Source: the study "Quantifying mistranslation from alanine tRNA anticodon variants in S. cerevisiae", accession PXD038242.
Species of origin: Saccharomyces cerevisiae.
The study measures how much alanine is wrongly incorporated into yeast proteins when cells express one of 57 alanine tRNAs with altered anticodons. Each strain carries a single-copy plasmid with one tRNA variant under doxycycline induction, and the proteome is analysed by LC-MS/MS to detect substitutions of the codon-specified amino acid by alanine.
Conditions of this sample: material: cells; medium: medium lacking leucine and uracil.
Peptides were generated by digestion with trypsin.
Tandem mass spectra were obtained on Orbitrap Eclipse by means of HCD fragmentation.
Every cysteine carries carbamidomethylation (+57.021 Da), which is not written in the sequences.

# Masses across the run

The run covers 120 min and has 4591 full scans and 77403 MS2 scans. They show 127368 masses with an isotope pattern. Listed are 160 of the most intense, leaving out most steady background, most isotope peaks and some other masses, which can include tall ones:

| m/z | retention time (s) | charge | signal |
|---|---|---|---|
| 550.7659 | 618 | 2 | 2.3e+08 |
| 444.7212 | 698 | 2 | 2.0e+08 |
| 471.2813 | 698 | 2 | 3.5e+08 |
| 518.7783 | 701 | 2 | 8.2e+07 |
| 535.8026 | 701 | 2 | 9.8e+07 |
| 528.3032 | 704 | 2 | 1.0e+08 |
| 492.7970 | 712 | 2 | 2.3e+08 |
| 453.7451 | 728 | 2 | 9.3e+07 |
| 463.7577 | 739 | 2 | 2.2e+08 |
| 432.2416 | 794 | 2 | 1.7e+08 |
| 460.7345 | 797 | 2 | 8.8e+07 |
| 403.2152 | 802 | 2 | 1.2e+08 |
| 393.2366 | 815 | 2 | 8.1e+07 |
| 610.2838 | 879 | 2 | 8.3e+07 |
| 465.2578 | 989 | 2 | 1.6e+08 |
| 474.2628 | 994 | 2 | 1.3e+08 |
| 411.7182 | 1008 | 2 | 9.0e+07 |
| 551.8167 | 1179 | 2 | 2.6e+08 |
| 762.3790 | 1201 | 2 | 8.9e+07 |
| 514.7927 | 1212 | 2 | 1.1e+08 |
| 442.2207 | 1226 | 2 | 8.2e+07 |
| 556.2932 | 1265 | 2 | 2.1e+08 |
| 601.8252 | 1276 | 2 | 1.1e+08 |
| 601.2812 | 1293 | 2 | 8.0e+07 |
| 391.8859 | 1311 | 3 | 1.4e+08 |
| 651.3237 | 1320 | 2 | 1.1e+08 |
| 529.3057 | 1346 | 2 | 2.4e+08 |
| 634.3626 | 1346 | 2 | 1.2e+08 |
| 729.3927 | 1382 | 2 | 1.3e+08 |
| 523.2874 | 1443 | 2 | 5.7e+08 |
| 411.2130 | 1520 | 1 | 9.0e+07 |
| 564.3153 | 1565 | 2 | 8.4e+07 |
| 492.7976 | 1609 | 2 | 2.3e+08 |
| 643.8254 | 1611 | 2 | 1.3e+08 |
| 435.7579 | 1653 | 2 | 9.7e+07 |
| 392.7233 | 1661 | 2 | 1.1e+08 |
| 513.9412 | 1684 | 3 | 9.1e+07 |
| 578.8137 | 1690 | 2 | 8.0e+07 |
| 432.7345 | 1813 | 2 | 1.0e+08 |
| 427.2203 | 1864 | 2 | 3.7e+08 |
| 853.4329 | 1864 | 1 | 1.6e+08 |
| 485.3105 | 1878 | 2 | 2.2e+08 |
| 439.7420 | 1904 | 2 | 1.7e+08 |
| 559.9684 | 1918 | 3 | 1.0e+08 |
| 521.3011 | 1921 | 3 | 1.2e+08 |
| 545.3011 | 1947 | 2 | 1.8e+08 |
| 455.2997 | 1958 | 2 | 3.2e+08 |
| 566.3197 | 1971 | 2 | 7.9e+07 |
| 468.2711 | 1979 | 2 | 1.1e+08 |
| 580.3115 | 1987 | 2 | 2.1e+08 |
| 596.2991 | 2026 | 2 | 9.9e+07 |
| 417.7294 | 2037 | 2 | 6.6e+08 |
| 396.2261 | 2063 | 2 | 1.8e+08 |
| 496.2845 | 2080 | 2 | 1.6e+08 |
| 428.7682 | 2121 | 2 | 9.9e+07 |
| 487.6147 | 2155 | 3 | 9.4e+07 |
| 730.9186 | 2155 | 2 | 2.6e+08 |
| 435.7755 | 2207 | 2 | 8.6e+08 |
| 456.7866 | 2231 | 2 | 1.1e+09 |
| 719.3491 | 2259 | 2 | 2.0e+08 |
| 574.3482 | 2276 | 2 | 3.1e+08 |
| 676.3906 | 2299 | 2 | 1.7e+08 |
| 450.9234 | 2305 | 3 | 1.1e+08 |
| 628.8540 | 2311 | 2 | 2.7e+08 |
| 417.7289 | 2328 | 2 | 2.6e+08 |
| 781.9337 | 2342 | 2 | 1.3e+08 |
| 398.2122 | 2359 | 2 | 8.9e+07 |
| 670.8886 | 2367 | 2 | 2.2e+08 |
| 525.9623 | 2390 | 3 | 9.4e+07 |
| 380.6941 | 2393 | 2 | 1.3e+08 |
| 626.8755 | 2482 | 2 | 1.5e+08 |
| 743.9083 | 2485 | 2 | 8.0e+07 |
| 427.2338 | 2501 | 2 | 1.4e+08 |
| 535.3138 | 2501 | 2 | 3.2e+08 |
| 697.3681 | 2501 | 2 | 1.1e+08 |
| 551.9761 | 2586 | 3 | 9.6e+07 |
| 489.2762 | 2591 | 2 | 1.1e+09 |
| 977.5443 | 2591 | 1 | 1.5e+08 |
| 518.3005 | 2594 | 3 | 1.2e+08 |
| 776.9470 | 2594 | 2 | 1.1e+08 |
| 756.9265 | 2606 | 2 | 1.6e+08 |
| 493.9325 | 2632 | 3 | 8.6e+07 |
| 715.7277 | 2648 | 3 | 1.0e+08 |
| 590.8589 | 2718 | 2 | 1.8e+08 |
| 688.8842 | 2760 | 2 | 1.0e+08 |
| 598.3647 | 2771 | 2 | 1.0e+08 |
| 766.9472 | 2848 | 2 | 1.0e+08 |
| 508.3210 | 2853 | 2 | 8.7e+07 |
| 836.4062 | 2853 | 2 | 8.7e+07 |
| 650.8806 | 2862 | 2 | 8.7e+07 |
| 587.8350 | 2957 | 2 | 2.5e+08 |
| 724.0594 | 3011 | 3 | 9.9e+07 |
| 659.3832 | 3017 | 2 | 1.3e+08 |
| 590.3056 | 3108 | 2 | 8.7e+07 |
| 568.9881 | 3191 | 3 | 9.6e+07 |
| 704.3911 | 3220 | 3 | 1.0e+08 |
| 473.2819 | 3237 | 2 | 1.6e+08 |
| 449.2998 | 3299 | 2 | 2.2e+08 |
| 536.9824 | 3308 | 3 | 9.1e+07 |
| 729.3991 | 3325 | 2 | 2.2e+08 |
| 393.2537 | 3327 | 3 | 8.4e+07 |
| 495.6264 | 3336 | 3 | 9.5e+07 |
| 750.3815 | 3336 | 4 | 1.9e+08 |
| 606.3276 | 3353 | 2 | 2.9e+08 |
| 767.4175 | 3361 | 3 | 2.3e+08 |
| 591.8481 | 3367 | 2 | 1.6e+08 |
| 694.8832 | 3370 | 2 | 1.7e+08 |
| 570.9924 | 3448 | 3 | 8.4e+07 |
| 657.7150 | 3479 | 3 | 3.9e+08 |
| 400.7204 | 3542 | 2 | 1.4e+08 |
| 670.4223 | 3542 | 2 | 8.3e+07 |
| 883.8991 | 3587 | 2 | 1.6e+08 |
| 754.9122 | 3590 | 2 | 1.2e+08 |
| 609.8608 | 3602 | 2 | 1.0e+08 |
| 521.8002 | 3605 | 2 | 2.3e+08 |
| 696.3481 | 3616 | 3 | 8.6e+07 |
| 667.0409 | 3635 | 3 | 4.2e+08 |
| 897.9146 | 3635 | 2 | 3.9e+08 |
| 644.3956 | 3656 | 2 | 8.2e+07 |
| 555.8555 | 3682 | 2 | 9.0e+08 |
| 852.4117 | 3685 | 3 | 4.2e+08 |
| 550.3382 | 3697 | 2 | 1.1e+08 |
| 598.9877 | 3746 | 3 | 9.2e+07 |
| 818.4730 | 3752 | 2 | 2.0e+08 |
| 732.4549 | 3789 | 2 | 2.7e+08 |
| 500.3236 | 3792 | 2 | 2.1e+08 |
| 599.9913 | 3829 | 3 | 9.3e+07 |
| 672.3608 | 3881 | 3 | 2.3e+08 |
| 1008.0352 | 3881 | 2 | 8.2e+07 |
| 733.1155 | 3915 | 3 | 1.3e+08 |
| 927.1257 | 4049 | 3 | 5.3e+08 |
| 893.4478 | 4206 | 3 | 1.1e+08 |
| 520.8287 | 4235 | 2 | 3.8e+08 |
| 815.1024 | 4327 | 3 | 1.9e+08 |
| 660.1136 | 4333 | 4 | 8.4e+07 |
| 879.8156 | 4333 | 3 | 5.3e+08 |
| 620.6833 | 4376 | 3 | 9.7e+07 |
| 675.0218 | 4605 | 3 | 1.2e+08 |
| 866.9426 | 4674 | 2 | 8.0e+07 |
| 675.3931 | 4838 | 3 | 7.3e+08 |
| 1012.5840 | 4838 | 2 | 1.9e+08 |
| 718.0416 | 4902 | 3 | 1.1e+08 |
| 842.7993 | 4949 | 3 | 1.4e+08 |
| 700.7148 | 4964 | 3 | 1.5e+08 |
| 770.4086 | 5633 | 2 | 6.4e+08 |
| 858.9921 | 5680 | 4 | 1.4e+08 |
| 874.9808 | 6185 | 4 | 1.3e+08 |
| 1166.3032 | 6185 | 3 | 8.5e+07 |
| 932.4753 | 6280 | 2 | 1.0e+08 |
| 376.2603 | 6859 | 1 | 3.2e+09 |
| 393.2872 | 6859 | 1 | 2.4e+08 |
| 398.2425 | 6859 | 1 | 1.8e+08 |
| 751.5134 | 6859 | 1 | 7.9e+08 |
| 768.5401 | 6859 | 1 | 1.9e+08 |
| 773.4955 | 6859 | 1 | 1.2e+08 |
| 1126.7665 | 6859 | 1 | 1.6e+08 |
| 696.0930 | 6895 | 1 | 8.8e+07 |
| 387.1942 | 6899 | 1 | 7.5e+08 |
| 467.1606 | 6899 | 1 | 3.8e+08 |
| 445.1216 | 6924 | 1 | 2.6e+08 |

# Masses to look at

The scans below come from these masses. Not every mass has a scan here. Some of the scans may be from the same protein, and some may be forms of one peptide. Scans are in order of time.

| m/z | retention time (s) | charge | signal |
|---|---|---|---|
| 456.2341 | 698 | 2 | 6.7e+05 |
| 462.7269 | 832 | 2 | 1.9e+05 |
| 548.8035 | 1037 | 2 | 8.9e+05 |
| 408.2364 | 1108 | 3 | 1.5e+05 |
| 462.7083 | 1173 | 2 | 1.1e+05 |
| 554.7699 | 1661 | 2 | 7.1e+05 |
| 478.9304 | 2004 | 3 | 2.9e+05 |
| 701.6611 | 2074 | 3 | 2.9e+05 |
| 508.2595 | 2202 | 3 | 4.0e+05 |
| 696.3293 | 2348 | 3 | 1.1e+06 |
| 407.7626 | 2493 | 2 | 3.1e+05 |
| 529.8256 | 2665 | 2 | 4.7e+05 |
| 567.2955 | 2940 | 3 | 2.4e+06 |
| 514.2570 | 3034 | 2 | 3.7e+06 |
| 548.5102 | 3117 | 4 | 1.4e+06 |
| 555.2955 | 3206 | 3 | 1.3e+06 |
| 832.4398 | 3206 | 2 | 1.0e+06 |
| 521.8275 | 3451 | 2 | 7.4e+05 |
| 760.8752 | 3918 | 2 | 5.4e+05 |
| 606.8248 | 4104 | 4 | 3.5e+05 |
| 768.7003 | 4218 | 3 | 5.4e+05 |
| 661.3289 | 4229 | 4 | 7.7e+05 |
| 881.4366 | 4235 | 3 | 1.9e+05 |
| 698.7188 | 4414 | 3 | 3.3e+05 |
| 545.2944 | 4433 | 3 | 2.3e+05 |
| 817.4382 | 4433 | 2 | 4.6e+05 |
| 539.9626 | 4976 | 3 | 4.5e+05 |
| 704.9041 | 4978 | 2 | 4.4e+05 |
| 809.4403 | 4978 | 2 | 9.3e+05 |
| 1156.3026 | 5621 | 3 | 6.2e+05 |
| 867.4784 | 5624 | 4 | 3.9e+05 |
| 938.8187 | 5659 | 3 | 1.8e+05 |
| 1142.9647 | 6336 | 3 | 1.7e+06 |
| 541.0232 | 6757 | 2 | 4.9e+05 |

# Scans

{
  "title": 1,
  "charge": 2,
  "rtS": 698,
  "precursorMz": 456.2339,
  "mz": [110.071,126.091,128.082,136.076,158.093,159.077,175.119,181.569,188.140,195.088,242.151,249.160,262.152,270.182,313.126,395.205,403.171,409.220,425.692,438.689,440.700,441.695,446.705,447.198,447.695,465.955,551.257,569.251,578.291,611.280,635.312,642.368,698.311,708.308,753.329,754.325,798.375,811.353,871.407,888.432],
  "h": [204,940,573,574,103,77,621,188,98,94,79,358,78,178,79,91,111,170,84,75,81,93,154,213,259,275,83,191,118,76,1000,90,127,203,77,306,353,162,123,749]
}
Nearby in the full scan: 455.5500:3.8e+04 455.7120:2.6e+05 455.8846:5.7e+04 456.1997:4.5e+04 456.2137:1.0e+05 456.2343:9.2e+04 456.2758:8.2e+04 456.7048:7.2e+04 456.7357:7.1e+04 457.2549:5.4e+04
Proposed peptide: LYGSSQTR, probability 0.98
Source protein: IME2-dependent-signaling protein (IDS2, P46958)
Identified fragments: 136.076 is Y immonium; 158.093 is y1-NH3; 175.119 is y1; 249.160 is a2; 578.291 is y5; 635.312 is y6; 798.375 is y7

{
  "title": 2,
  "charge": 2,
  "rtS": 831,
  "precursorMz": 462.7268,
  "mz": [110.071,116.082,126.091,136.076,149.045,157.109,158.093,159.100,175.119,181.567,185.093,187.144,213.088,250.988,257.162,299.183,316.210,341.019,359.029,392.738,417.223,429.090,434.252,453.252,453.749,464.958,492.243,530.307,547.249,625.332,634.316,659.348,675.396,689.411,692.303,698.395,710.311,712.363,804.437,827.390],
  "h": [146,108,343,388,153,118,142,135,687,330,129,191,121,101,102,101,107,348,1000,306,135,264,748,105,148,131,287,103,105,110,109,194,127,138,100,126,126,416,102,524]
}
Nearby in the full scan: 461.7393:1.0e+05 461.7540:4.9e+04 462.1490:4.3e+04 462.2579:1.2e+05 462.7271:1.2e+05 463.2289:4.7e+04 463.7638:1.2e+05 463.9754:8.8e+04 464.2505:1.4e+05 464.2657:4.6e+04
Proposed peptide: PDSSTYVR, probability 0.98
Source protein: C-1-tetrahydrofolate synthase, mitochondrial (MIS1, P09440)
Identified fragments: 136.076 is Y immonium; 157.109 is y1-H2O; 158.093 is y1-NH3; 175.119 is y1; 185.093 is a2; 213.088 is b2; 257.162 is y2-NH3; 625.332 is y5; 712.363 is y6; 827.390 is y7

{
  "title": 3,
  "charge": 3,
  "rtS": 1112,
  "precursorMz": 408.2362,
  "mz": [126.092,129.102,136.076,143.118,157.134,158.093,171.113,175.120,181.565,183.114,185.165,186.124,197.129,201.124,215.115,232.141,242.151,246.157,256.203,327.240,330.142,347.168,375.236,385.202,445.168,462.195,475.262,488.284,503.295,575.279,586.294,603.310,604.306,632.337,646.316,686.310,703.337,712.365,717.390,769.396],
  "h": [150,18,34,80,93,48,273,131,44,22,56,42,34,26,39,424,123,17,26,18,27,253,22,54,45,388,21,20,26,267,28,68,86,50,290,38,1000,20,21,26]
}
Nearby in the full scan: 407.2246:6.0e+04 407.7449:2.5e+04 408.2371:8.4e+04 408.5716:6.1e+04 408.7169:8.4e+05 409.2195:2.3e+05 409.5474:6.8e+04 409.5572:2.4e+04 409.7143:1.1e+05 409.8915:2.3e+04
Proposed peptide: no reliable match
A peptide near this m/z would explain some peaks: LGAIDDGR/2 at m/z 408.72, with 171.113 is b2; 175.120 is y1; 232.141 is y2; 242.151 is b3; 347.168 is y3; 462.195 is y4; 575.279 is y5; 646.316 is y6; 703.337 is y7

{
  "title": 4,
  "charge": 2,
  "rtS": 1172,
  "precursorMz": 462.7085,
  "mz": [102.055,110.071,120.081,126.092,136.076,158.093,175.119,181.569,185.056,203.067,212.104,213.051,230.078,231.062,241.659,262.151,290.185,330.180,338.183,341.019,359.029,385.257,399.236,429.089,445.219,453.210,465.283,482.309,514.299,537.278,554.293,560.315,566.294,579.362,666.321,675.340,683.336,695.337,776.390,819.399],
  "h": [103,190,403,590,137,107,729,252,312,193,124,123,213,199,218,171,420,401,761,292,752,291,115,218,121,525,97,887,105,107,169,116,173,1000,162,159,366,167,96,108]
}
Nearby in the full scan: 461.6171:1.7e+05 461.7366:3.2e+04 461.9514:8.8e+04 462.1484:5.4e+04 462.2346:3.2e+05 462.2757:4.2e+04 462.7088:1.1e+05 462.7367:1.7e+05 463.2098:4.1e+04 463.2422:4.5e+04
Proposed peptide: DNEIDYR, probability 0.99
Source protein: AP-2 complex subunit mu (APM4, Q99186)
Identified fragments: 102.055 is E immonium; 136.076 is Y immonium; 158.093 is y1-NH3; 175.119 is y1; 213.051 is b2-NH3; 230.078 is b2; 338.183 is y2; 453.210 is y3; 566.294 is y4; 695.337 is y5

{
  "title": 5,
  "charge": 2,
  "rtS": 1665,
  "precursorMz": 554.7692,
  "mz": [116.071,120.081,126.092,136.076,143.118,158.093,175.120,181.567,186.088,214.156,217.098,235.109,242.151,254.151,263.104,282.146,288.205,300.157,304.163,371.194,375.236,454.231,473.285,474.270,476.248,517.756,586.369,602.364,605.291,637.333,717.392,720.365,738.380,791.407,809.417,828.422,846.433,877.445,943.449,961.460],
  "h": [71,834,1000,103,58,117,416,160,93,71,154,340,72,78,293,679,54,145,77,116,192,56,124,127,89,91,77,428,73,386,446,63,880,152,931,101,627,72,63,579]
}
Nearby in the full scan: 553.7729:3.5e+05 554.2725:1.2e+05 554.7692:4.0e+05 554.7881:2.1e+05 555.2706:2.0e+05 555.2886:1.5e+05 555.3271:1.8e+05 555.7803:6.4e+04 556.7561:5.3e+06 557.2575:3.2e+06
Proposed peptide: FDEDGK[+42.0106]SIR, probability 0.99
Source protein: Increased sodium tolerance protein 2 (IST2, P38250)
Identified fragments: 120.081 is F immonium; 126.092 is K(ac)-NH3 immonium; 143.118 is K(ac) immonium; 158.093 is y1-NH3; 175.120 is y1; 235.109 is a2; 263.104 is b2; 288.205 is y2; 375.236 is y3; 602.364 is y5; 717.392 is y6; 828.422 is y7-H2O; 846.433 is y7; 943.449 is y8-H2O; 961.460 is y8

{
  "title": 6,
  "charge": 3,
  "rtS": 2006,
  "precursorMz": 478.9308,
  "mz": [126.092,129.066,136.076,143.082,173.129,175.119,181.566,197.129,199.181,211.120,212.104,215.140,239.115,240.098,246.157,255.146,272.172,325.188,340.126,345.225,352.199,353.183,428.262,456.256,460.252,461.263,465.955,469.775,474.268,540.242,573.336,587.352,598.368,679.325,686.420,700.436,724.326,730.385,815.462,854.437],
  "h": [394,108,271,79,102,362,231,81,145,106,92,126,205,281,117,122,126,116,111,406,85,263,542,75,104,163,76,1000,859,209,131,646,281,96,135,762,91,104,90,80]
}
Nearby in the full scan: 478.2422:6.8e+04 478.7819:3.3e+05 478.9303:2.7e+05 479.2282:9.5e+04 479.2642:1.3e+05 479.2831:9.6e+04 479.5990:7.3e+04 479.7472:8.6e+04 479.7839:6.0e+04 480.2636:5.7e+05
Proposed peptide: SLSHDPSLK[+42.0106]GVPR, probability 0.99
Source protein: C-1-tetrahydrofolate synthase, mitochondrial (MIS1, P09440)
Identified fragments: 126.092 is K(ac)-NH3 immonium; 173.129 is a2; 175.119 is y1; 255.146 is y2-NH3; 272.172 is y2; 428.262 is y4; 540.242 is b5; 598.368 is y5; 724.326 is b7

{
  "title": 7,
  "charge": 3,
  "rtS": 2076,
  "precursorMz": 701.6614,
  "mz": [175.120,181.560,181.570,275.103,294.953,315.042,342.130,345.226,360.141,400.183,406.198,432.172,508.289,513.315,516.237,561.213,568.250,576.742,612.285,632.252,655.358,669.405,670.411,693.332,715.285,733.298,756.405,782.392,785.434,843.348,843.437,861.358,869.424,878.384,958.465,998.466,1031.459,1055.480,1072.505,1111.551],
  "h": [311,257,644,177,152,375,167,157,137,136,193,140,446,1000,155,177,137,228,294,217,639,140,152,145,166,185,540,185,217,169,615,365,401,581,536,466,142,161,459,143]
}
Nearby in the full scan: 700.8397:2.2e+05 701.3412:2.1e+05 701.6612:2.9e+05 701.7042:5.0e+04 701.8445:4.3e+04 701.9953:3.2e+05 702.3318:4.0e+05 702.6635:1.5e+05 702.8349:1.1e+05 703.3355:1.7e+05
Proposed peptide: M[+15.9949]FHEATQK[+42.0106]NDSTFYK[+42.0106]R, probability 0.90
Source protein: C-1-tetrahydrofolate synthase, mitochondrial (MIS1, P09440)
Identified fragments: 175.120 is y1; 345.226 is y2; 400.183 is K[+42.0106]ND internal; 432.172 is b3; 508.289 is y3; 516.237 is b8++; 561.213 is b4; 568.250 is b5-CH4SO; 632.252 is b5; 655.358 is y4; 715.285 is b6-H2O; 733.298 is b6; 756.405 is y5; 843.348 is b7-H2O; 843.437 is y6; 861.358 is b7; 958.465 is y7; 1031.459 is b8; 1055.480 is y8-NH3; 1072.505 is y8

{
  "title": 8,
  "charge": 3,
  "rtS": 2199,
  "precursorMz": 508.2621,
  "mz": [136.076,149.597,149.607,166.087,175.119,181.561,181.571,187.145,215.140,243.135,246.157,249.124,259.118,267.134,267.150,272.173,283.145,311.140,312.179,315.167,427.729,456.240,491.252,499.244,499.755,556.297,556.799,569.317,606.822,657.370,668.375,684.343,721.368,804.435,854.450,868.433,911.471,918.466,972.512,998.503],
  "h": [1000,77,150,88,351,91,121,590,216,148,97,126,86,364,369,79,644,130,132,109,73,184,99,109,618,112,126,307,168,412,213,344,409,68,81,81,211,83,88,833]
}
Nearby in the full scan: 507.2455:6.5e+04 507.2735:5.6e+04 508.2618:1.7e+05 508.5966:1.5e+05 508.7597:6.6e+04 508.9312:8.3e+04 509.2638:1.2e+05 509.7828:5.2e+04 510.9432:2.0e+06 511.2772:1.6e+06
Proposed peptide: YFTISGK[+42.0106]DSK[+42.0106]HR, probability 0.90
Source protein: AP-2 complex subunit mu (APM4, Q99186)
Identified fragments: 136.076 is Y immonium; 175.119 is y1; 187.145 is TI-CO internal; 215.140 is TI internal; 249.124 is FT internal; 283.145 is a2; 311.140 is b2; 312.179 is y2; 315.167 is SGK[+42.0106] internal; 427.729 is y6++; 456.240 is y7++; 499.755 is y8++; 556.297 is y9++; 556.799 is y9++ 13C; 569.317 is y4; 606.822 is y10++; 684.343 is y5; 854.450 is y6; 911.471 is y7; 998.503 is y8

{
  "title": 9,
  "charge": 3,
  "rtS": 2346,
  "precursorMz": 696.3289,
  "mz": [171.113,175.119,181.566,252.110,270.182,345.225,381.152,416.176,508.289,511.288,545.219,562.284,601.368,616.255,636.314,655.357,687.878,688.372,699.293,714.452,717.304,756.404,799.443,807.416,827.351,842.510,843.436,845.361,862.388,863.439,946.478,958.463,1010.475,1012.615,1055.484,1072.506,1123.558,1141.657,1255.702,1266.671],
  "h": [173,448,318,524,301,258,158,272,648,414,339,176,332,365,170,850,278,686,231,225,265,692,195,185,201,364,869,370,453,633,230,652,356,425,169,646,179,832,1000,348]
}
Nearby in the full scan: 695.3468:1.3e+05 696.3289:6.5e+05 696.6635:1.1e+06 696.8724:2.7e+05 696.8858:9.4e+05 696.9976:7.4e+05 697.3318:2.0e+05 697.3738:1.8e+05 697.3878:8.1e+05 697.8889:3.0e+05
Relative to scan 7, the neutral mass is about 16.00 Da lighter. Shared peaks include scan 7's y1, y2, y3, y4, y5, y6, y7 and y8. Moved by the same mass: scan 7's b3 to 416.176, b4 to 545.219, b5 to 616.255, b6 to 717.304, b7 to 845.361.
Proposed peptide: MFHEATQK[+42.0106]NDSTFYK[+42.0106]R, probability 0.90
Source protein: C-1-tetrahydrofolate synthase, mitochondrial (MIS1, P09440)
Identified fragments: 175.119 is y1; 345.225 is y2; 416.176 is b3; 508.289 is y3; 545.219 is b4; 616.255 is b5; 655.357 is y4; 699.293 is b6-H2O; 717.304 is b6; 756.404 is y5; 827.351 is b7-H2O; 843.436 is y6; 845.361 is b7; 958.463 is y7; 1055.484 is y8-NH3; 1072.506 is y8

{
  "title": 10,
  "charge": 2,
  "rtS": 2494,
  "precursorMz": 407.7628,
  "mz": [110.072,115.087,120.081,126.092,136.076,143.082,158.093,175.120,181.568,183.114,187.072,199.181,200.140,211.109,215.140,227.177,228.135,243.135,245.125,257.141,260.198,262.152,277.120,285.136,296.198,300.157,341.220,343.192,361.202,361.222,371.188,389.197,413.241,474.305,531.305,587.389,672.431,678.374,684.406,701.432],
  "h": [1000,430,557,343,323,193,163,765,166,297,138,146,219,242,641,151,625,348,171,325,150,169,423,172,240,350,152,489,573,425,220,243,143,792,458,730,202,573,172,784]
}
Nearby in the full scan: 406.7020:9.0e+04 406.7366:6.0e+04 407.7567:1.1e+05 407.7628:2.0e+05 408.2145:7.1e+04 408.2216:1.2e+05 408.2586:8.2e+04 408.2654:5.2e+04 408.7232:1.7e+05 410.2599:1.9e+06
Proposed peptide: INILVSR, probability 0.98
Source protein: AP-2 complex subunit mu (APM4, Q99186)
Identified fragments: 158.093 is y1-NH3; 175.120 is y1; 200.140 is a2; 211.109 is b2-NH3; 228.135 is b2; 245.125 is y2-NH3; 262.152 is y2; 341.220 is b3; 361.222 is y3; 474.305 is y4; 587.389 is y5; 684.406 is y6-NH3; 701.432 is y6

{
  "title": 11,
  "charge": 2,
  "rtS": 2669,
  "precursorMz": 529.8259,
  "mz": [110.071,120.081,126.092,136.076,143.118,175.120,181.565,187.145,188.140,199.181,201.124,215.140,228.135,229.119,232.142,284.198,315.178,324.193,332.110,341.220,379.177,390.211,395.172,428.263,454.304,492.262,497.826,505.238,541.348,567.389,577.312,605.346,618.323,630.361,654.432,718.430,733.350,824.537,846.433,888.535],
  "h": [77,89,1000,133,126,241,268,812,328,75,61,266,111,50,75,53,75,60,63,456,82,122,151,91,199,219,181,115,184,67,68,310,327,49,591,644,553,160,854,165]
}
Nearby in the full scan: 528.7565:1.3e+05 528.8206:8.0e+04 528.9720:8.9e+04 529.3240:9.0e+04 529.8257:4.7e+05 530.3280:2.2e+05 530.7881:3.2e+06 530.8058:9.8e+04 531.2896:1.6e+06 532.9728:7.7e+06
Proposed peptide: K[+42.0106]K[+42.0106]LLLM[+15.9949]GR, probability 0.90
Source protein: GTP-binding protein GTR1 (GTR1, Q00582)
Identified fragments: 126.092 is K(ac)-NH3 immonium; 143.118 is a1; 175.120 is y1; 232.142 is y2; 284.198 is b4++; 315.178 is y3-CH4SO; 324.193 is b2-NH3; 341.220 is b2; 379.177 is y3; 428.263 is y4-CH4SO; 454.304 is b3; 492.262 is y4; 497.826 is p-CH4SO++; 541.348 is y5-CH4SO; 567.389 is b4; 605.346 is y5; 654.432 is y6-CH4SO; 718.430 is y6; 824.537 is y7-CH4SO; 888.535 is y7

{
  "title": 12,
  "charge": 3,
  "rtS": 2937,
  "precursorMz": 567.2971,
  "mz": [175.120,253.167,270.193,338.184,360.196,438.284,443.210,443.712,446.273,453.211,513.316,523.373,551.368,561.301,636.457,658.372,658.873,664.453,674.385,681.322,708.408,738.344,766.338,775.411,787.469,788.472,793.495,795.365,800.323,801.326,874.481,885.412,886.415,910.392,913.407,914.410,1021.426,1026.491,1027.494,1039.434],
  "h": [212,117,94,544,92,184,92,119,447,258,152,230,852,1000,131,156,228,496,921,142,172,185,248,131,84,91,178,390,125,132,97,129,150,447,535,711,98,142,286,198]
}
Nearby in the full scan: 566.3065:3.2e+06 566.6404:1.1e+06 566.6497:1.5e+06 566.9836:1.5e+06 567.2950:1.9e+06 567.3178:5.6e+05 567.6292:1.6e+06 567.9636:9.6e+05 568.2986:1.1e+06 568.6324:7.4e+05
Proposed peptide: LPTHDSDFIIDTK[+42.0106]R, probability 0.90
Source protein: Increased sodium tolerance protein 2 (IST2, P38250)
Identified fragments: 175.120 is y1; 446.273 is y3; 561.301 is y4; 674.385 is y5; 738.344 is a7; 766.338 is b7; 787.469 is y6; 885.412 is a8; 913.407 is b8; 1026.491 is b9

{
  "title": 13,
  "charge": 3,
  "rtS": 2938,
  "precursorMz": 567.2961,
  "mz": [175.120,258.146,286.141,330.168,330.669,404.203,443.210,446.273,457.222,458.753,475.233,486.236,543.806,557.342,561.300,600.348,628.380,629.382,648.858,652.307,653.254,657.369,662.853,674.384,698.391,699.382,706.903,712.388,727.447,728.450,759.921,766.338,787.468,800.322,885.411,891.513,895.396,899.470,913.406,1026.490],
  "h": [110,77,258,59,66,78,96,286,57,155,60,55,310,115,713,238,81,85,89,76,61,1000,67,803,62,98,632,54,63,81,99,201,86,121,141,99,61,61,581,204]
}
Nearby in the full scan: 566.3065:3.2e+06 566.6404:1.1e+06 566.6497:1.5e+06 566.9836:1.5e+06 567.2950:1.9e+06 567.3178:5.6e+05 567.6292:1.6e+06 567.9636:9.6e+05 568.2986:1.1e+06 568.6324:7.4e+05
The same precursor as scan 12 and at about the same time. The peaks in common include scan 12's b7, b8, b9, y1, y3, y4, y5 and y6.
Proposed peptide: LPTHDSDFIIDTK[+42.0106]R, probability 0.90
Source protein: Increased sodium tolerance protein 2 (IST2, P38250)
Identified fragments: 175.120 is y1; 330.168 is IDT internal; 446.273 is y3; 561.300 is y4; 653.254 is PTHDSD internal; 674.384 is y5; 766.338 is b7; 787.468 is y6; 885.411 is a8; 895.396 is b8-H2O; 913.406 is b8; 1026.490 is b9

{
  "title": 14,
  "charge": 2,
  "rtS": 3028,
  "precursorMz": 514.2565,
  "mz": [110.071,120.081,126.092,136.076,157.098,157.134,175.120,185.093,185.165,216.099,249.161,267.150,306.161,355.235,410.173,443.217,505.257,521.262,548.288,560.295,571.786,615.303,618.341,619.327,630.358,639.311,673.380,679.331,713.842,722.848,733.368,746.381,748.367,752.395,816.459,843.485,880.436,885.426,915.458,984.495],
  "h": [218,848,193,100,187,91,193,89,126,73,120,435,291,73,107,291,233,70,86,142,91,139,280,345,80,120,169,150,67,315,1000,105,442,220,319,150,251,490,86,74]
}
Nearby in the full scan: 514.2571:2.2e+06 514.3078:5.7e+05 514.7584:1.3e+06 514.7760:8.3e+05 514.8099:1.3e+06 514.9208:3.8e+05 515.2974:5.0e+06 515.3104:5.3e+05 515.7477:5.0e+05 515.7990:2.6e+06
Proposed peptide: FFDIK[+42.0106]CR, probability 0.99
Source protein: C-1-tetrahydrofolate synthase, mitochondrial (MIS1, P09440)
Identified fragments: 120.081 is F immonium; 126.092 is K(ac)-NH3 immonium; 175.120 is y1; 267.150 is a2; 410.173 is b3; 505.257 is y3; 618.341 is y4; 733.368 is y5; 880.436 is y6

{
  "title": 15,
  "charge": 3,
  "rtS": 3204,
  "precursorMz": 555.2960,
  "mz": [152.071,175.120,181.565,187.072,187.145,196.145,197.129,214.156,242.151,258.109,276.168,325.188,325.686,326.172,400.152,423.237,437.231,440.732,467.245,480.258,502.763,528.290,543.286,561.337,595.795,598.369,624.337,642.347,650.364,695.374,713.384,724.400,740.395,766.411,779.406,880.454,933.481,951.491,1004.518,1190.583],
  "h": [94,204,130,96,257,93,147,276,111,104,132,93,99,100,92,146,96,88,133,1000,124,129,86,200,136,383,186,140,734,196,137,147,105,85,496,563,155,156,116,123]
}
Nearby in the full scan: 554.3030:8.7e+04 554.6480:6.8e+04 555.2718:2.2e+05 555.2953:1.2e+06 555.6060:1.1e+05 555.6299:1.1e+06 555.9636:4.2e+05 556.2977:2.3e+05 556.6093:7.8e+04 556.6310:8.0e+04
Proposed peptide: QITIGEAATEK[+42.0106]GFTR, probability 0.99
Source protein: C-1-tetrahydrofolate synthase, mitochondrial (MIS1, P09440)
Identified fragments: 175.120 is y1; 187.072 is GE internal; 214.156 is a2; 242.151 is b2; 258.109 is GEA internal; 276.168 is y2; 325.188 is b3-H2O; 325.686 is y5++; 326.172 is b3-NH3; 423.237 is y3; 440.732 is y7++; 467.245 is y8-H2O++; 480.258 is y4; 502.763 is y9-H2O++; 595.795 is y11-H2O++; 624.337 is b6-H2O; 642.347 is b6; 650.364 is y5; 695.374 is b7-H2O; 713.384 is b7; 766.411 is b8-H2O; 779.406 is y6; 880.454 is y7; 933.481 is y8-H2O; 951.491 is y8; 1004.518 is y9-H2O; 1190.583 is y11-H2O

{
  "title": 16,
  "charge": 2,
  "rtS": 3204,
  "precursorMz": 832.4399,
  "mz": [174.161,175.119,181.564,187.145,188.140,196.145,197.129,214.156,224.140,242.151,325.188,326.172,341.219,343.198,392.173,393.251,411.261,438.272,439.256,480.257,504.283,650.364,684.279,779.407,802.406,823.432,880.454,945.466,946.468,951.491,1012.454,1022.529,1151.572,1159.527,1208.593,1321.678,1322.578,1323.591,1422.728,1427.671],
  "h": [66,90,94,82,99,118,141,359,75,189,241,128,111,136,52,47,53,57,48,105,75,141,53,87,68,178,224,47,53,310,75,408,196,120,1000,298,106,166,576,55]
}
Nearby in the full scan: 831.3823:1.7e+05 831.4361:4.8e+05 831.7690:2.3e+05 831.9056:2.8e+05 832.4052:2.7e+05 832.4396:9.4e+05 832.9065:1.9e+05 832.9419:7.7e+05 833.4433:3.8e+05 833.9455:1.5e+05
Same neutral mass as scan 15, in a different charge state and at about the same time. Recurring here: that scan's b2, y1, y4, y5, y6, y7 and y8.
Proposed peptide: QITIGEAATEK[+42.0106]GFTR, probability 0.99
Source protein: C-1-tetrahydrofolate synthase, mitochondrial (MIS1, P09440)
Identified fragments: 175.119 is y1; 214.156 is a2; 224.140 is b2-H2O; 242.151 is b2; 325.188 is b3-H2O; 326.172 is b3-NH3; 343.198 is b3; 438.272 is b4-H2O; 439.256 is b4-NH3; 480.257 is y4; 650.364 is y5; 779.407 is y6; 823.432 is p-H2O++; 880.454 is y7; 951.491 is y8; 1022.529 is y9; 1151.572 is y10; 1208.593 is y11; 1321.678 is y12; 1422.728 is y13

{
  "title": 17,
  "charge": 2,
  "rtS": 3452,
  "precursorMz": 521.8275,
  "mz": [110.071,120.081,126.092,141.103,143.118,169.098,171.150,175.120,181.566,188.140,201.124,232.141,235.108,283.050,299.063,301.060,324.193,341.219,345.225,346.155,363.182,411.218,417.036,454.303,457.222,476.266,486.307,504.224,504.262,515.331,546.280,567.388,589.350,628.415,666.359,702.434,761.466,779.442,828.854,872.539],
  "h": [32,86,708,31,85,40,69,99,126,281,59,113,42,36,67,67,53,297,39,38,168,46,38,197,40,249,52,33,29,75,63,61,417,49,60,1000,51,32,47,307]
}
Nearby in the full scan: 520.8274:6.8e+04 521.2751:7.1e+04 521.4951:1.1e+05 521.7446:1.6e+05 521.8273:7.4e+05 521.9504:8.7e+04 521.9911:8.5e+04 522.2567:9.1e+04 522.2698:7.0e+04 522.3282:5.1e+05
Against scan 11, the neutral mass is about 16.00 Da lighter. Shared peaks include scan 11's b2, b3, b4, y1 and y2. Moved by the same mass: scan 11's y3 to 363.182, y4 to 476.266, y5 to 589.350, y6 to 702.434, y7 to 872.539.
Proposed peptide: K[+42.0106]K[+42.0106]LLLMGR, probability 0.90
Source protein: GTP-binding protein GTR1 (GTR1, Q00582)
Identified fragments: 126.092 is K(ac)-NH3 immonium; 143.118 is a1; 175.120 is y1; 232.141 is y2; 324.193 is b2-NH3; 341.219 is b2; 346.155 is y3-NH3; 363.182 is y3; 454.303 is b3; 476.266 is y4; 567.388 is b4; 589.350 is y5; 702.434 is y6; 872.539 is y7

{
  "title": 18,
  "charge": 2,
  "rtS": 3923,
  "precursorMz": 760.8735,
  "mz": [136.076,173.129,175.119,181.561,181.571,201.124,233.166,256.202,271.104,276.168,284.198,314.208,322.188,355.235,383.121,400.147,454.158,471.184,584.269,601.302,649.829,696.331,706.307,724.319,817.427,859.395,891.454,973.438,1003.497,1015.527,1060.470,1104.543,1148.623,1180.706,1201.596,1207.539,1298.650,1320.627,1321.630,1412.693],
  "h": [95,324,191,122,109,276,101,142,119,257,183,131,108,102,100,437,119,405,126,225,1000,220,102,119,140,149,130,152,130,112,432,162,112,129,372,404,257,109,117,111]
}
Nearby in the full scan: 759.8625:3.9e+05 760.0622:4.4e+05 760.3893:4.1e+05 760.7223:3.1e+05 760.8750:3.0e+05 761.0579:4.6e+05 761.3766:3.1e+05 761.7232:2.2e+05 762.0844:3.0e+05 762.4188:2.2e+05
Proposed peptide: SIIFSNYSAFDTR, probability 0.99
Source protein: GTP-binding protein GTR1 (GTR1, Q00582)
Identified fragments: 136.076 is Y immonium; 173.129 is a2; 175.119 is y1; 201.124 is b2; 276.168 is y2; 314.208 is b3; 696.331 is y6; 859.395 is y7; 973.438 is y8; 1060.470 is y9; 1207.539 is y10; 1320.627 is y11; 1321.630 is y11 13C

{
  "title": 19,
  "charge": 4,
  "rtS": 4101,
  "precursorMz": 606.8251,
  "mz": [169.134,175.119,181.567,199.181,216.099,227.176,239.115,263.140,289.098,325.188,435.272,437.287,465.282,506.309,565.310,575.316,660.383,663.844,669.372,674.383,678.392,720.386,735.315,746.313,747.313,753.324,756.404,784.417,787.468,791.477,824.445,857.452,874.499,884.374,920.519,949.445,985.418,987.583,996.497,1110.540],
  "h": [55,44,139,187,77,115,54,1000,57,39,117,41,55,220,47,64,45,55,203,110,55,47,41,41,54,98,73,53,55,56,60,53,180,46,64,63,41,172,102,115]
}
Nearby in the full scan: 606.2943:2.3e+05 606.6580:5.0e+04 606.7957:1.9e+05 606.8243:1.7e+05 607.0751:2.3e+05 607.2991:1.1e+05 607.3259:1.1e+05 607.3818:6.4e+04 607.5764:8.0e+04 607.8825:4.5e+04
Proposed peptide: LNIHSIIEPGHDLQTSYAFIR, probability 0.99
Source protein: Increased sodium tolerance protein 2 (IST2, P38250)
Identified fragments: 175.119 is y1; 435.272 is y3; 506.309 is y4; 565.310 is b5; 660.383 is b6-H2O; 663.844 is b12++; 669.372 is y5; 678.392 is b6; 720.386 is b13++; 756.404 is y6; 784.417 is b14++; 791.477 is b7; 857.452 is y7; 920.519 is b8

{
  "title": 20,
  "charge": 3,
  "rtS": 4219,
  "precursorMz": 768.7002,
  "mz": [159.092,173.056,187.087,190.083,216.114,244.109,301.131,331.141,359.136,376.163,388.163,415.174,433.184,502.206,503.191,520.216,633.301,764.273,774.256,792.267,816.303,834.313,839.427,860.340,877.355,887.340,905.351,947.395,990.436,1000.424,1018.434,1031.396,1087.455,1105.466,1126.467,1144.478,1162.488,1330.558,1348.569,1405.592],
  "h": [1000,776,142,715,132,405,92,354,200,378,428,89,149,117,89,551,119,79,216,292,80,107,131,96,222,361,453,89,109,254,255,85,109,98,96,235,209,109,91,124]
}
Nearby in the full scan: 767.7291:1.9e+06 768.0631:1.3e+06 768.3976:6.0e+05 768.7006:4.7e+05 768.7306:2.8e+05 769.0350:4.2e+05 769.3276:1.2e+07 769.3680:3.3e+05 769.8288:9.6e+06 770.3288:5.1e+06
Proposed peptide: GYSENPVENSQFLTEYVATR, probability 0.60
Source protein: Mitogen-activated protein kinase SLT2/MPK1 (SLT2, Q00772), if the peptide is right
Identified fragments: 839.427 is y7; 990.436 is b9

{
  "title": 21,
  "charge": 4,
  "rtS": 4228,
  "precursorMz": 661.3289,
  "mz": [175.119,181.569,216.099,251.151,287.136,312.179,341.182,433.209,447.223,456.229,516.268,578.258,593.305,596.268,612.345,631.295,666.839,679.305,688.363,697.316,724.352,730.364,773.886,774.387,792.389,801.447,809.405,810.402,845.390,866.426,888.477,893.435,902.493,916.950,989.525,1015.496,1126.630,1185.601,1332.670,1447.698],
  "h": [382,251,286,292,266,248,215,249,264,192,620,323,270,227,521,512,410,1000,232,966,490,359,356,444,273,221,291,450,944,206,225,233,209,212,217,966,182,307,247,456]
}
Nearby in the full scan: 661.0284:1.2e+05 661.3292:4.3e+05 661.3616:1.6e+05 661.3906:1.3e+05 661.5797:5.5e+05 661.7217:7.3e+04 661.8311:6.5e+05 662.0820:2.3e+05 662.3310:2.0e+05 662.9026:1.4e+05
Proposed peptide: HLDETTITNAVDFK[+42.0106]K[+42.0106]DVDGFHR, probability 0.90
Source protein: C-1-tetrahydrofolate synthase, mitochondrial (MIS1, P09440)
Identified fragments: 175.119 is y1; 216.099 is TN internal; 251.151 is b2; 287.136 is TNA internal; 312.179 is y2; 433.209 is DFK[+42.0106] internal; 447.223 is b8-H2O++; 456.229 is b8++; 516.268 is y4; 578.258 is b5-H2O; 593.305 is y9++; 596.268 is b5; 631.295 is y5; 666.839 is y10++; 679.305 is b6-H2O; 697.316 is b6; 724.352 is y11++; 730.364 is y6; 773.886 is y12++; 774.387 is y12++ 13C; 792.389 is b7-H2O; 809.405 is y13++; 810.402 is b7; 845.390 is y7; 866.426 is y14++; 893.435 is b8-H2O; 916.950 is y15++; 1015.496 is y8; 1185.601 is y9; 1332.670 is y10; 1447.698 is y11

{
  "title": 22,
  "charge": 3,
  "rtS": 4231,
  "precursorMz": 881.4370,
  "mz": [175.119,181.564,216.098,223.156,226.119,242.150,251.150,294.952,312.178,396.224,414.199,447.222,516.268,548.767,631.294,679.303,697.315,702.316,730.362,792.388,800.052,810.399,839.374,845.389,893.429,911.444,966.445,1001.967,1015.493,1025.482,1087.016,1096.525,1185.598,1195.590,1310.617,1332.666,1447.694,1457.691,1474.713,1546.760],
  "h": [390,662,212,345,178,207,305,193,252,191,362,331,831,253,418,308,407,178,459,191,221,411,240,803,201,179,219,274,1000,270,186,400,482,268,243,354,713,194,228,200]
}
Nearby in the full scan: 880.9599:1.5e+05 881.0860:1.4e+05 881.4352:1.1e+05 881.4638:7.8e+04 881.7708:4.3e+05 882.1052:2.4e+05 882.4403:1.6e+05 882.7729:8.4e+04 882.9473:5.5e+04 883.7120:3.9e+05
Same neutral mass as scan 21, in a different charge state and at about the same time. Recurring here: that scan's y4, y5, y6, y7, y8, y9, y10 and y11.
Proposed peptide: HLDETTITNAVDFK[+42.0106]K[+42.0106]DVDGFHR, probability 0.90
Source protein: C-1-tetrahydrofolate synthase, mitochondrial (MIS1, P09440)
Identified fragments: 175.119 is y1; 216.098 is TN internal; 223.156 is a2; 251.150 is b2; 312.178 is y2; 447.222 is b8-H2O++; 516.268 is y4; 548.767 is b10++; 631.294 is y5; 679.303 is b6-H2O; 697.315 is b6; 730.362 is y6; 792.388 is b7-H2O; 810.399 is b7; 845.389 is y7; 893.429 is b8-H2O; 911.444 is b8; 1015.493 is y8; 1025.482 is b9; 1096.525 is b10; 1185.598 is y9; 1195.590 is b11; 1310.617 is b12; 1332.666 is y10; 1447.694 is y11; 1457.691 is b13; 1546.760 is y12

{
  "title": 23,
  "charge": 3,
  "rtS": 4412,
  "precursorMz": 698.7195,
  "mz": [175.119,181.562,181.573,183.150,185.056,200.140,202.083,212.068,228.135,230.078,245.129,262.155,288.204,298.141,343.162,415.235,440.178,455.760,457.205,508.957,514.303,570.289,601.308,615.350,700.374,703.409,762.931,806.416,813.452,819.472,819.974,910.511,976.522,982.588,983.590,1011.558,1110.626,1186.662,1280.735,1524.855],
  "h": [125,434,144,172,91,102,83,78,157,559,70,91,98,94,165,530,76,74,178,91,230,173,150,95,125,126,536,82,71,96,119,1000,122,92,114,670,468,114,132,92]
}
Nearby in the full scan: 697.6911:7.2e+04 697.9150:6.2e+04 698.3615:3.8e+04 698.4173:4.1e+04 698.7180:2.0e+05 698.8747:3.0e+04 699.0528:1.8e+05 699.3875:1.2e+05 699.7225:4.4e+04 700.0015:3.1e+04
Proposed peptide: DNINLPFK[+42.0106]VTPIVTHSTR, probability 0.99
Source protein: AP-2 complex subunit mu (APM4, Q99186)
Identified fragments: 175.119 is y1; 200.140 is NI-CO internal; 202.083 is a2; 212.068 is b2-H2O; 228.135 is NI internal; 230.078 is b2; 245.129 is PF internal; 343.162 is b3; 415.235 is PFK[+42.0106] internal; 440.178 is b4-NH3; 455.760 is y8++; 457.205 is b4; 514.303 is PFK[+42.0106]V internal; 570.289 is b5; 601.308 is y5; 615.350 is PFK[+42.0106]VT internal; 700.374 is y6; 762.931 is y13++; 813.452 is y7; 819.472 is y14++; 819.974 is y14++ 13C; 910.511 is y8; 1011.558 is y9; 1110.626 is y10; 1280.735 is y11; 1524.855 is y13

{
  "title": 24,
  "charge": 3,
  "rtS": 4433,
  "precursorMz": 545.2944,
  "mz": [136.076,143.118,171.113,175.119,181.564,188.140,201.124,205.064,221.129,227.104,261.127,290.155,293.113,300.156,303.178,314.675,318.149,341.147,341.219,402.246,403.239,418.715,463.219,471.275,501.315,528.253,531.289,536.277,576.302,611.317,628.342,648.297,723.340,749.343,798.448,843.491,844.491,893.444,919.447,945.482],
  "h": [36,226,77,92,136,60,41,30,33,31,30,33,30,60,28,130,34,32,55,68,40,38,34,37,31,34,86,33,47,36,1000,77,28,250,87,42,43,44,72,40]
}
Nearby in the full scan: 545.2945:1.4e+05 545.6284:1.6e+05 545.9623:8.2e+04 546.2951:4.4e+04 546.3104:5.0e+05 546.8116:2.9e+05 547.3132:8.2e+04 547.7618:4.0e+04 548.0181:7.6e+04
Proposed peptide: AVEYLLM[+15.9949]GIPENLR, probability 0.99
Source protein: UV excision repair protein RAD23 (RAD23, P32628)
Identified fragments: 136.076 is Y immonium; 143.118 is a2; 171.113 is b2; 175.119 is y1; 205.064 is M[+15.9949]G internal; 227.104 is PE internal; 261.127 is LM[+15.9949] internal; 293.113 is EY internal; 300.156 is b3; 314.675 is y5++; 318.149 is LM[+15.9949]G internal; 341.147 is PEN internal; 402.246 is y3; 463.219 is b4; 531.289 is y4; 576.302 is b5; 611.317 is y5-NH3; 628.342 is y5; 798.448 is y7; 893.444 is b8; 945.482 is y8

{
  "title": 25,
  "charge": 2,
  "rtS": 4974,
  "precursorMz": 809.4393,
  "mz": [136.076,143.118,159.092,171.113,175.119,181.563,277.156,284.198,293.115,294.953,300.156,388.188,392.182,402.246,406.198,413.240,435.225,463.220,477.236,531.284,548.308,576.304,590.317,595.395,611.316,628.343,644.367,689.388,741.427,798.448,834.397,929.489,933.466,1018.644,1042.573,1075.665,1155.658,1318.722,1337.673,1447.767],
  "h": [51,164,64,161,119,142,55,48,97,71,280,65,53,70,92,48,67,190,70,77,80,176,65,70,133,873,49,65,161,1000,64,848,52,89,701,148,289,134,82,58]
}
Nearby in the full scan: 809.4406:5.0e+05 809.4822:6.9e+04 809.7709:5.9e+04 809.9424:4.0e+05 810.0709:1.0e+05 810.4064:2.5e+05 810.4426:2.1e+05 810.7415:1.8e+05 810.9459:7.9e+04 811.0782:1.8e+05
Against scan 24, this peptide measures about 16.00 Da lighter. Shared peaks include scan 24's b2, b3, b4, b5, y1, y3, y5 and y7. Shifted by that mass: scan 24's y8 to 929.489.
Proposed peptide: AVEYLLMGIPENLR, probability 0.99
Source protein: UV excision repair protein RAD23 (RAD23, P32628)
Identified fragments: 136.076 is Y immonium; 143.118 is a2; 171.113 is b2; 175.119 is y1; 277.156 is YL internal; 293.115 is EY internal; 300.156 is b3; 388.188 is EYL-H2O internal; 392.182 is VEY internal; 402.246 is y3; 406.198 is EYL internal; 435.225 is a4; 463.220 is b4; 548.308 is a5; 576.304 is b5; 611.316 is y5-NH3; 628.343 is y5; 689.388 is b6; 741.427 is y6; 798.448 is y7; 929.489 is y8; 1042.573 is y9; 1155.658 is y10; 1318.722 is y11; 1447.767 is y12

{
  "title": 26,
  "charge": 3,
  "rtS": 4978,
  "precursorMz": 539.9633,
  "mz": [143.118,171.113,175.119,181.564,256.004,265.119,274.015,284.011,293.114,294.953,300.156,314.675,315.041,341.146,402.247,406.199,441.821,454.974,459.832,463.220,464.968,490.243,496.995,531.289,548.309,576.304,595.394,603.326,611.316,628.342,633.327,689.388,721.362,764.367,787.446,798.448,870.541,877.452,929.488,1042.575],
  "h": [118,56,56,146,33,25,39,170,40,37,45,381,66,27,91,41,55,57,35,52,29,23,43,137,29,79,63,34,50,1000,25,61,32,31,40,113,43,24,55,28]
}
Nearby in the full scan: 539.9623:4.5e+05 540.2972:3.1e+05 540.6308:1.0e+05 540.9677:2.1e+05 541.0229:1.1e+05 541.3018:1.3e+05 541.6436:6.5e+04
Same neutral mass as scan 25, in a different charge state and at about the same time. Shared peaks include that scan's b5, b6, y1, y3, y5, y7, y8 and y9.
Proposed peptide: AVEYLLMGIPENLR, probability 0.99
Source protein: UV excision repair protein RAD23 (RAD23, P32628)
Identified fragments: 143.118 is a2; 171.113 is b2; 175.119 is y1; 265.119 is EY-CO internal; 293.114 is EY internal; 300.156 is b3; 314.675 is y5++; 341.146 is PEN internal; 402.247 is y3; 406.199 is EYL internal; 463.220 is b4; 531.289 is y4; 548.309 is a5; 576.304 is b5; 611.316 is y5-NH3; 628.342 is y5; 689.388 is b6; 798.448 is y7; 877.452 is b8; 929.488 is y8; 1042.575 is y9

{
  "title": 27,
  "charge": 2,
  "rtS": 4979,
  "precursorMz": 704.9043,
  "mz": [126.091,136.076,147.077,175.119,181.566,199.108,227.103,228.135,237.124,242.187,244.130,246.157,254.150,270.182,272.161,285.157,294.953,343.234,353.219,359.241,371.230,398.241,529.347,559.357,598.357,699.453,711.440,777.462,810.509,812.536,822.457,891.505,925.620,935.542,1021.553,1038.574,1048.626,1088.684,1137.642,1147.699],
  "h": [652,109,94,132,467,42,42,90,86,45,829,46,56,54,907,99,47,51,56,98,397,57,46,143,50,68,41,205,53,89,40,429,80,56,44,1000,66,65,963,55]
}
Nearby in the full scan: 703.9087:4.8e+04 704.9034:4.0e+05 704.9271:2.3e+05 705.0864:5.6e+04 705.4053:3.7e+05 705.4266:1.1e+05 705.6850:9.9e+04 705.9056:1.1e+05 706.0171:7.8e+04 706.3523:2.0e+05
Proposed peptide: TK[+42.0106]VFNAFSILAR, probability 0.90; [+42.0106]-TKVFNAFSILAR, probability 0.05
Same sequence; the site is what is uncertain.
Source protein: Increased sodium tolerance protein 2 (IST2, P38250)
Identified fragments (top candidate): 126.091 is K(ac)-NH3 immonium; 175.119 is y1; 242.187 is K[+42.0106]V-CO internal; 246.157 is y2; 254.150 is b2-H2O; 270.182 is K[+42.0106]V internal; 272.161 is b2; 343.234 is a3; 353.219 is b3-H2O; 359.241 is y3; 371.230 is b3; 559.357 is y5; 777.462 is y7; 891.505 is y8; 1021.553 is y9-NH3; 1038.574 is y9; 1137.642 is y10

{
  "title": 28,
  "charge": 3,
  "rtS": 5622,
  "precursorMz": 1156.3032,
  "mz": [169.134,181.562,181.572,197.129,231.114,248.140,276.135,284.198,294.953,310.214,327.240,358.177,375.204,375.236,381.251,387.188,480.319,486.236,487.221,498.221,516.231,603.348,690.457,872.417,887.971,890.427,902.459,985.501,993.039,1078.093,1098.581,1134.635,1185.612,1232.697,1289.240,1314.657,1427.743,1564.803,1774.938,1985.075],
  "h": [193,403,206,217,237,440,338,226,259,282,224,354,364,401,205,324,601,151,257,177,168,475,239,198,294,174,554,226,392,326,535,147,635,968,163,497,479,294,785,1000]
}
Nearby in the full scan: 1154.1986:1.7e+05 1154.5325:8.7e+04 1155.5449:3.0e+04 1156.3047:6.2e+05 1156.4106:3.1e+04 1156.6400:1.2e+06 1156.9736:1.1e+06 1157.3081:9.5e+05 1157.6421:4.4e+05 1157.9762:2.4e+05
Proposed peptide: QFVESEK[+42.0106]LPVIK[+42.0106]PLPLHLESPVPSDIDISR, probability 0.90
Source protein: C-1-tetrahydrofolate synthase, mitochondrial (MIS1, P09440)
Identified fragments: 169.134 is PV-CO internal; 197.129 is PV internal; 248.140 is a2; 276.135 is b2; 284.198 is K[+42.0106]L internal; 310.214 is LPV internal; 358.177 is b3-NH3; 375.204 is b3; 375.236 is y3; 381.251 is K[+42.0106]LP internal; 387.188 is SEK[+42.0106] internal; 480.319 is K[+42.0106]LPV internal; 486.236 is b4-H2O; 487.221 is b4-NH3; 516.231 is ESEK[+42.0106] internal; 603.348 is y5; 690.457 is PVIK[+42.0106]PL internal; 872.417 is b7-H2O; 887.971 is y16++; 890.427 is b7; 902.459 is y8; 985.501 is b8-H2O; 993.039 is y18++; 1078.093 is y19++; 1098.581 is y10; 1134.635 is y20++; 1185.612 is y11; 1232.697 is y22++; 1289.240 is y23++; 1314.657 is y12; 1427.743 is y13; 1564.803 is y14; 1774.938 is y16; 1985.075 is y18

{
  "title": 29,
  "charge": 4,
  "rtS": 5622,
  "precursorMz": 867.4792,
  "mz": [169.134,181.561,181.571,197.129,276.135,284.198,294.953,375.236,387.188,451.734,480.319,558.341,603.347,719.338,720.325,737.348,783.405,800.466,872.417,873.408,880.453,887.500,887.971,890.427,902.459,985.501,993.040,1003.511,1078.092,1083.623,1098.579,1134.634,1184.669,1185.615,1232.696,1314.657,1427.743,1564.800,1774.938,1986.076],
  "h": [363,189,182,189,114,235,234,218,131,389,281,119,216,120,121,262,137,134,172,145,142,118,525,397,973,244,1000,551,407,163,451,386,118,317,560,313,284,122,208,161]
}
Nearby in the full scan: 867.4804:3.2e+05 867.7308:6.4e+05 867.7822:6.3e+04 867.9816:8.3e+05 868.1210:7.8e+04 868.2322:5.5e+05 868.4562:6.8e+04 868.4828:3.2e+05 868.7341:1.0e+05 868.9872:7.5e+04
Same neutral mass as scan 28, in a different charge state and at about the same time. The peaks in common include that scan's y13, y14, y16, y16++, y18++, y19++, y20++ and y22++.
Proposed peptide: QFVESEK[+42.0106]LPVIK[+42.0106]PLPLHLESPVPSDIDISR, probability 0.90
Source protein: C-1-tetrahydrofolate synthase, mitochondrial (MIS1, P09440)
Identified fragments: 169.134 is PV-CO internal; 197.129 is PV internal; 276.135 is b2; 284.198 is K[+42.0106]L internal; 375.236 is y3; 387.188 is SEK[+42.0106] internal; 451.734 is y8++; 480.319 is K[+42.0106]LPV internal; 558.341 is PLPLH internal; 603.347 is y5; 720.325 is b6; 872.417 is b7-H2O; 873.408 is b7-NH3; 887.971 is y16++; 890.427 is b7; 902.459 is y8; 985.501 is b8-H2O; 993.040 is y18++; 1003.511 is b8; 1078.092 is y19++; 1098.579 is y10; 1134.634 is y20++; 1185.615 is y11; 1232.696 is y22++; 1314.657 is y12; 1427.743 is y13; 1564.800 is y14; 1774.938 is y16

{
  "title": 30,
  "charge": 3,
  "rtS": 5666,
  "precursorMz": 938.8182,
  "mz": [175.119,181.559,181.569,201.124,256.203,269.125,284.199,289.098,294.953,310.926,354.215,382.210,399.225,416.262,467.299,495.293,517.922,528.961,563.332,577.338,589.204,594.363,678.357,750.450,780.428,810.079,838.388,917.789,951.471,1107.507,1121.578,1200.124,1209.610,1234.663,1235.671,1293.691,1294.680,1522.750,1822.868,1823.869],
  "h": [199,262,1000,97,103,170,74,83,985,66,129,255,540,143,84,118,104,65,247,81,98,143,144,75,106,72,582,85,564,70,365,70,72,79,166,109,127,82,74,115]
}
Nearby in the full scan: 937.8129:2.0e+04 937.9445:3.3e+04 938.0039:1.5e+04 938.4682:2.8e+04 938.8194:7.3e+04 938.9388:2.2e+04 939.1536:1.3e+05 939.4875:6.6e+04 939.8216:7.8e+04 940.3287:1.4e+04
Proposed peptide: DLK[+42.0106]PGNLLVNADCQLK[+42.0106]ICDFGLAR, probability 0.90
Source protein: Mitogen-activated protein kinase SLT2/MPK1 (SLT2, Q00772)
Identified fragments: 175.119 is y1; 201.124 is a2; 256.203 is LK[+42.0106]-CO internal; 269.125 is PGN internal; 284.199 is LK[+42.0106] internal; 289.098 is CQ internal; 382.210 is PGNL internal; 399.225 is b3; 416.262 is y4; 495.293 is PGNLL internal; 563.332 is y5; 594.363 is PGNLLV internal; 678.357 is y6; 780.428 is b7; 838.388 is y7; 951.471 is y8; 1121.578 is y9; 1234.663 is y10; 1522.750 is y12; 1822.868 is y15; 1823.869 is y15 13C

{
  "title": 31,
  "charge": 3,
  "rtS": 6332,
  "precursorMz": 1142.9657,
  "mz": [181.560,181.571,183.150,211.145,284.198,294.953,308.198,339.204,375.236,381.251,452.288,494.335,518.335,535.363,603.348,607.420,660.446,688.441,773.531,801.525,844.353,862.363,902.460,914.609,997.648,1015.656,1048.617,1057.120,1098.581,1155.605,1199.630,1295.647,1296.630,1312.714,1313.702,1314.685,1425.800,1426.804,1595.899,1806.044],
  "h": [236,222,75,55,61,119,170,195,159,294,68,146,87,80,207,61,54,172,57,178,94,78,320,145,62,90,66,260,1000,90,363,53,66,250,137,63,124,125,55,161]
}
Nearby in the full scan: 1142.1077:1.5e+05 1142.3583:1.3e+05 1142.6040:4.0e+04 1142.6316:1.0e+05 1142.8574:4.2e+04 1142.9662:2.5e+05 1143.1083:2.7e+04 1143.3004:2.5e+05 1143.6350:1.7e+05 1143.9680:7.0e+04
Proposed peptide: QFVESEK[+42.0106]LPVIKPLPLHLESPVPSDIDISR isolated at M+2, probability 0.35; [+42.0106]-QFVESEKLPVIKPLPLHLESPVPSDIDISR isolated at M+2, probability 0.10; QFVESEKLPVIK[+42.0106]PLPLHLESPVPSDIDISR isolated at M+2, probability 0.10
Same sequence; the site is what is uncertain.
Source protein: C-1-tetrahydrofolate synthase, mitochondrial (MIS1, P09440), if the peptide is right
Identified fragments (top candidate): 308.198 is PLP internal; 375.236 is y3; 381.251 is K[+42.0106]LP internal; 535.363 is PVIKP internal; 603.348 is y5; 902.460 is y8; 1098.581 is y10; 1199.630 is b10; 1312.714 is b11

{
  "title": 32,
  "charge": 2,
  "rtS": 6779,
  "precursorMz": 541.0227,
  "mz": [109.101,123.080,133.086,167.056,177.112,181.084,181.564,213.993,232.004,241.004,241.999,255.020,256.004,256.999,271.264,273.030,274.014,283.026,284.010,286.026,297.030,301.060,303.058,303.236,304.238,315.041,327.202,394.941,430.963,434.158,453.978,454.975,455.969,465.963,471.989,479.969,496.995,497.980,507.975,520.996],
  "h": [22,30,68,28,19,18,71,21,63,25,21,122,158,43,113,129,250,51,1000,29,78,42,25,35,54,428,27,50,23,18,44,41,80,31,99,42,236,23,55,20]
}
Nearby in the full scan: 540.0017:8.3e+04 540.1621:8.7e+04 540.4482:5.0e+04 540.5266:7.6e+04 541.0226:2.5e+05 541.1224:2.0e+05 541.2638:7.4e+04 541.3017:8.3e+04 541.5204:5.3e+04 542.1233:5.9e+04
Proposed peptide: no reliable match

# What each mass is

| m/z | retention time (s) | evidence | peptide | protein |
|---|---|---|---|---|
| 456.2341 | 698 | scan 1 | LYGSSQTR | IDS2 |
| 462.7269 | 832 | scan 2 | PDSSTYVR | MIS1 |
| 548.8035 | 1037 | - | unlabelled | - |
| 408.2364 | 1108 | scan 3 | unlabelled | - |
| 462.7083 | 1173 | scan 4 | DNEIDYR | APM4 |
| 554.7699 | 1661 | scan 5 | FDEDGK[+42.0106]SIR | IST2 |
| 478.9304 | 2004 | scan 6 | SLSHDPSLK[+42.0106]GVPR | MIS1 |
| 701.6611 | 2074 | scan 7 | M[+15.9949]FHEATQK[+42.0106]NDSTFYK[+42.0106]R | MIS1 |
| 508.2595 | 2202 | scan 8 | YFTISGK[+42.0106]DSK[+42.0106]HR | APM4 |
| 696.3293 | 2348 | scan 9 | MFHEATQK[+42.0106]NDSTFYK[+42.0106]R | MIS1 |
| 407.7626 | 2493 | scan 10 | INILVSR | APM4 |
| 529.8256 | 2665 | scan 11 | K[+42.0106]K[+42.0106]LLLM[+15.9949]GR | GTR1 |
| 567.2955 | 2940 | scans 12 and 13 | LPTHDSDFIIDTK[+42.0106]R | IST2 |
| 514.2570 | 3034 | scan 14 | FFDIK[+42.0106]CR | MIS1 |
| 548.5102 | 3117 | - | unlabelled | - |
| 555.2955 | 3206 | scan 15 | QITIGEAATEK[+42.0106]GFTR | MIS1 |
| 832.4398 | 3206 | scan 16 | QITIGEAATEK[+42.0106]GFTR | MIS1 |
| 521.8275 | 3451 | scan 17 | K[+42.0106]K[+42.0106]LLLMGR | GTR1 |
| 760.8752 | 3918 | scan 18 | SIIFSNYSAFDTR | GTR1 |
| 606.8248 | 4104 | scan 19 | LNIHSIIEPGHDLQTSYAFIR | IST2 |
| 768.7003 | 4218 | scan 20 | GYSENPVENSQFLTEYVATR (uncertain) | SLT2, if the peptide is right |
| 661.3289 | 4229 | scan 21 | HLDETTITNAVDFK[+42.0106]K[+42.0106]DVDGFHR | MIS1 |
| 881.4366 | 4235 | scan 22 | HLDETTITNAVDFK[+42.0106]K[+42.0106]DVDGFHR | MIS1 |
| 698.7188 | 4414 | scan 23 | DNINLPFK[+42.0106]VTPIVTHSTR | APM4 |
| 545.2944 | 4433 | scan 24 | AVEYLLM[+15.9949]GIPENLR | RAD23 |
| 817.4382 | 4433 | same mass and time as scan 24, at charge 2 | AVEYLLM[+15.9949]GIPENLR | RAD23 |
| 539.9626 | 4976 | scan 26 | AVEYLLMGIPENLR | RAD23 |
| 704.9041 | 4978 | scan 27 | TK[+42.0106]VFNAFSILAR (site uncertain) | IST2 |
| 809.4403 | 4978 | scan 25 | AVEYLLMGIPENLR | RAD23 |
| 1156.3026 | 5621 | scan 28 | QFVESEK[+42.0106]LPVIK[+42.0106]PLPLHLESPVPSDIDISR | MIS1 |
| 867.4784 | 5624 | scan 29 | QFVESEK[+42.0106]LPVIK[+42.0106]PLPLHLESPVPSDIDISR | MIS1 |
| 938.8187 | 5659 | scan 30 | DLK[+42.0106]PGNLLVNADCQLK[+42.0106]ICDFGLAR | SLT2 |
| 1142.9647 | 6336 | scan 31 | QFVESEK[+42.0106]LPVIKPLPLHLESPVPSDIDISR isolated at M+2 (only a guess) | MIS1, if the peptide is right |
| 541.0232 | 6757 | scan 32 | unlabelled | - |

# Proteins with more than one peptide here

- Scans 2, 6, 7, 9, 14, 15, 16, 21, 22, 28 and 29: 7 peptides of C-1-tetrahydrofolate synthase, mitochondrial (MIS1, P09440). These scans cover residues 78-85, 137-158, 323-352, 492-507, 572-586, 721-727 and 911-923 of its 975 residues. Scan 31 may belong here too.
- Scans 4, 8, 10 and 23: 4 peptides of AP-2 complex subunit mu (APM4, Q99186). These scans cover residues 220-226, 335-359 and 462-473 of its 491 residues.
- Scans 5, 12, 13, 19 and 27: 4 peptides of Increased sodium tolerance protein 2 (IST2, P38250). These scans cover residues 34-54, 334-359 and 751-759 of its 946 residues.
- Scans 11, 17 and 18: 2 peptides of GTP-binding protein GTR1 (GTR1, Q00582). These scans cover residues 7-14 and 24-36 of its 310 residues.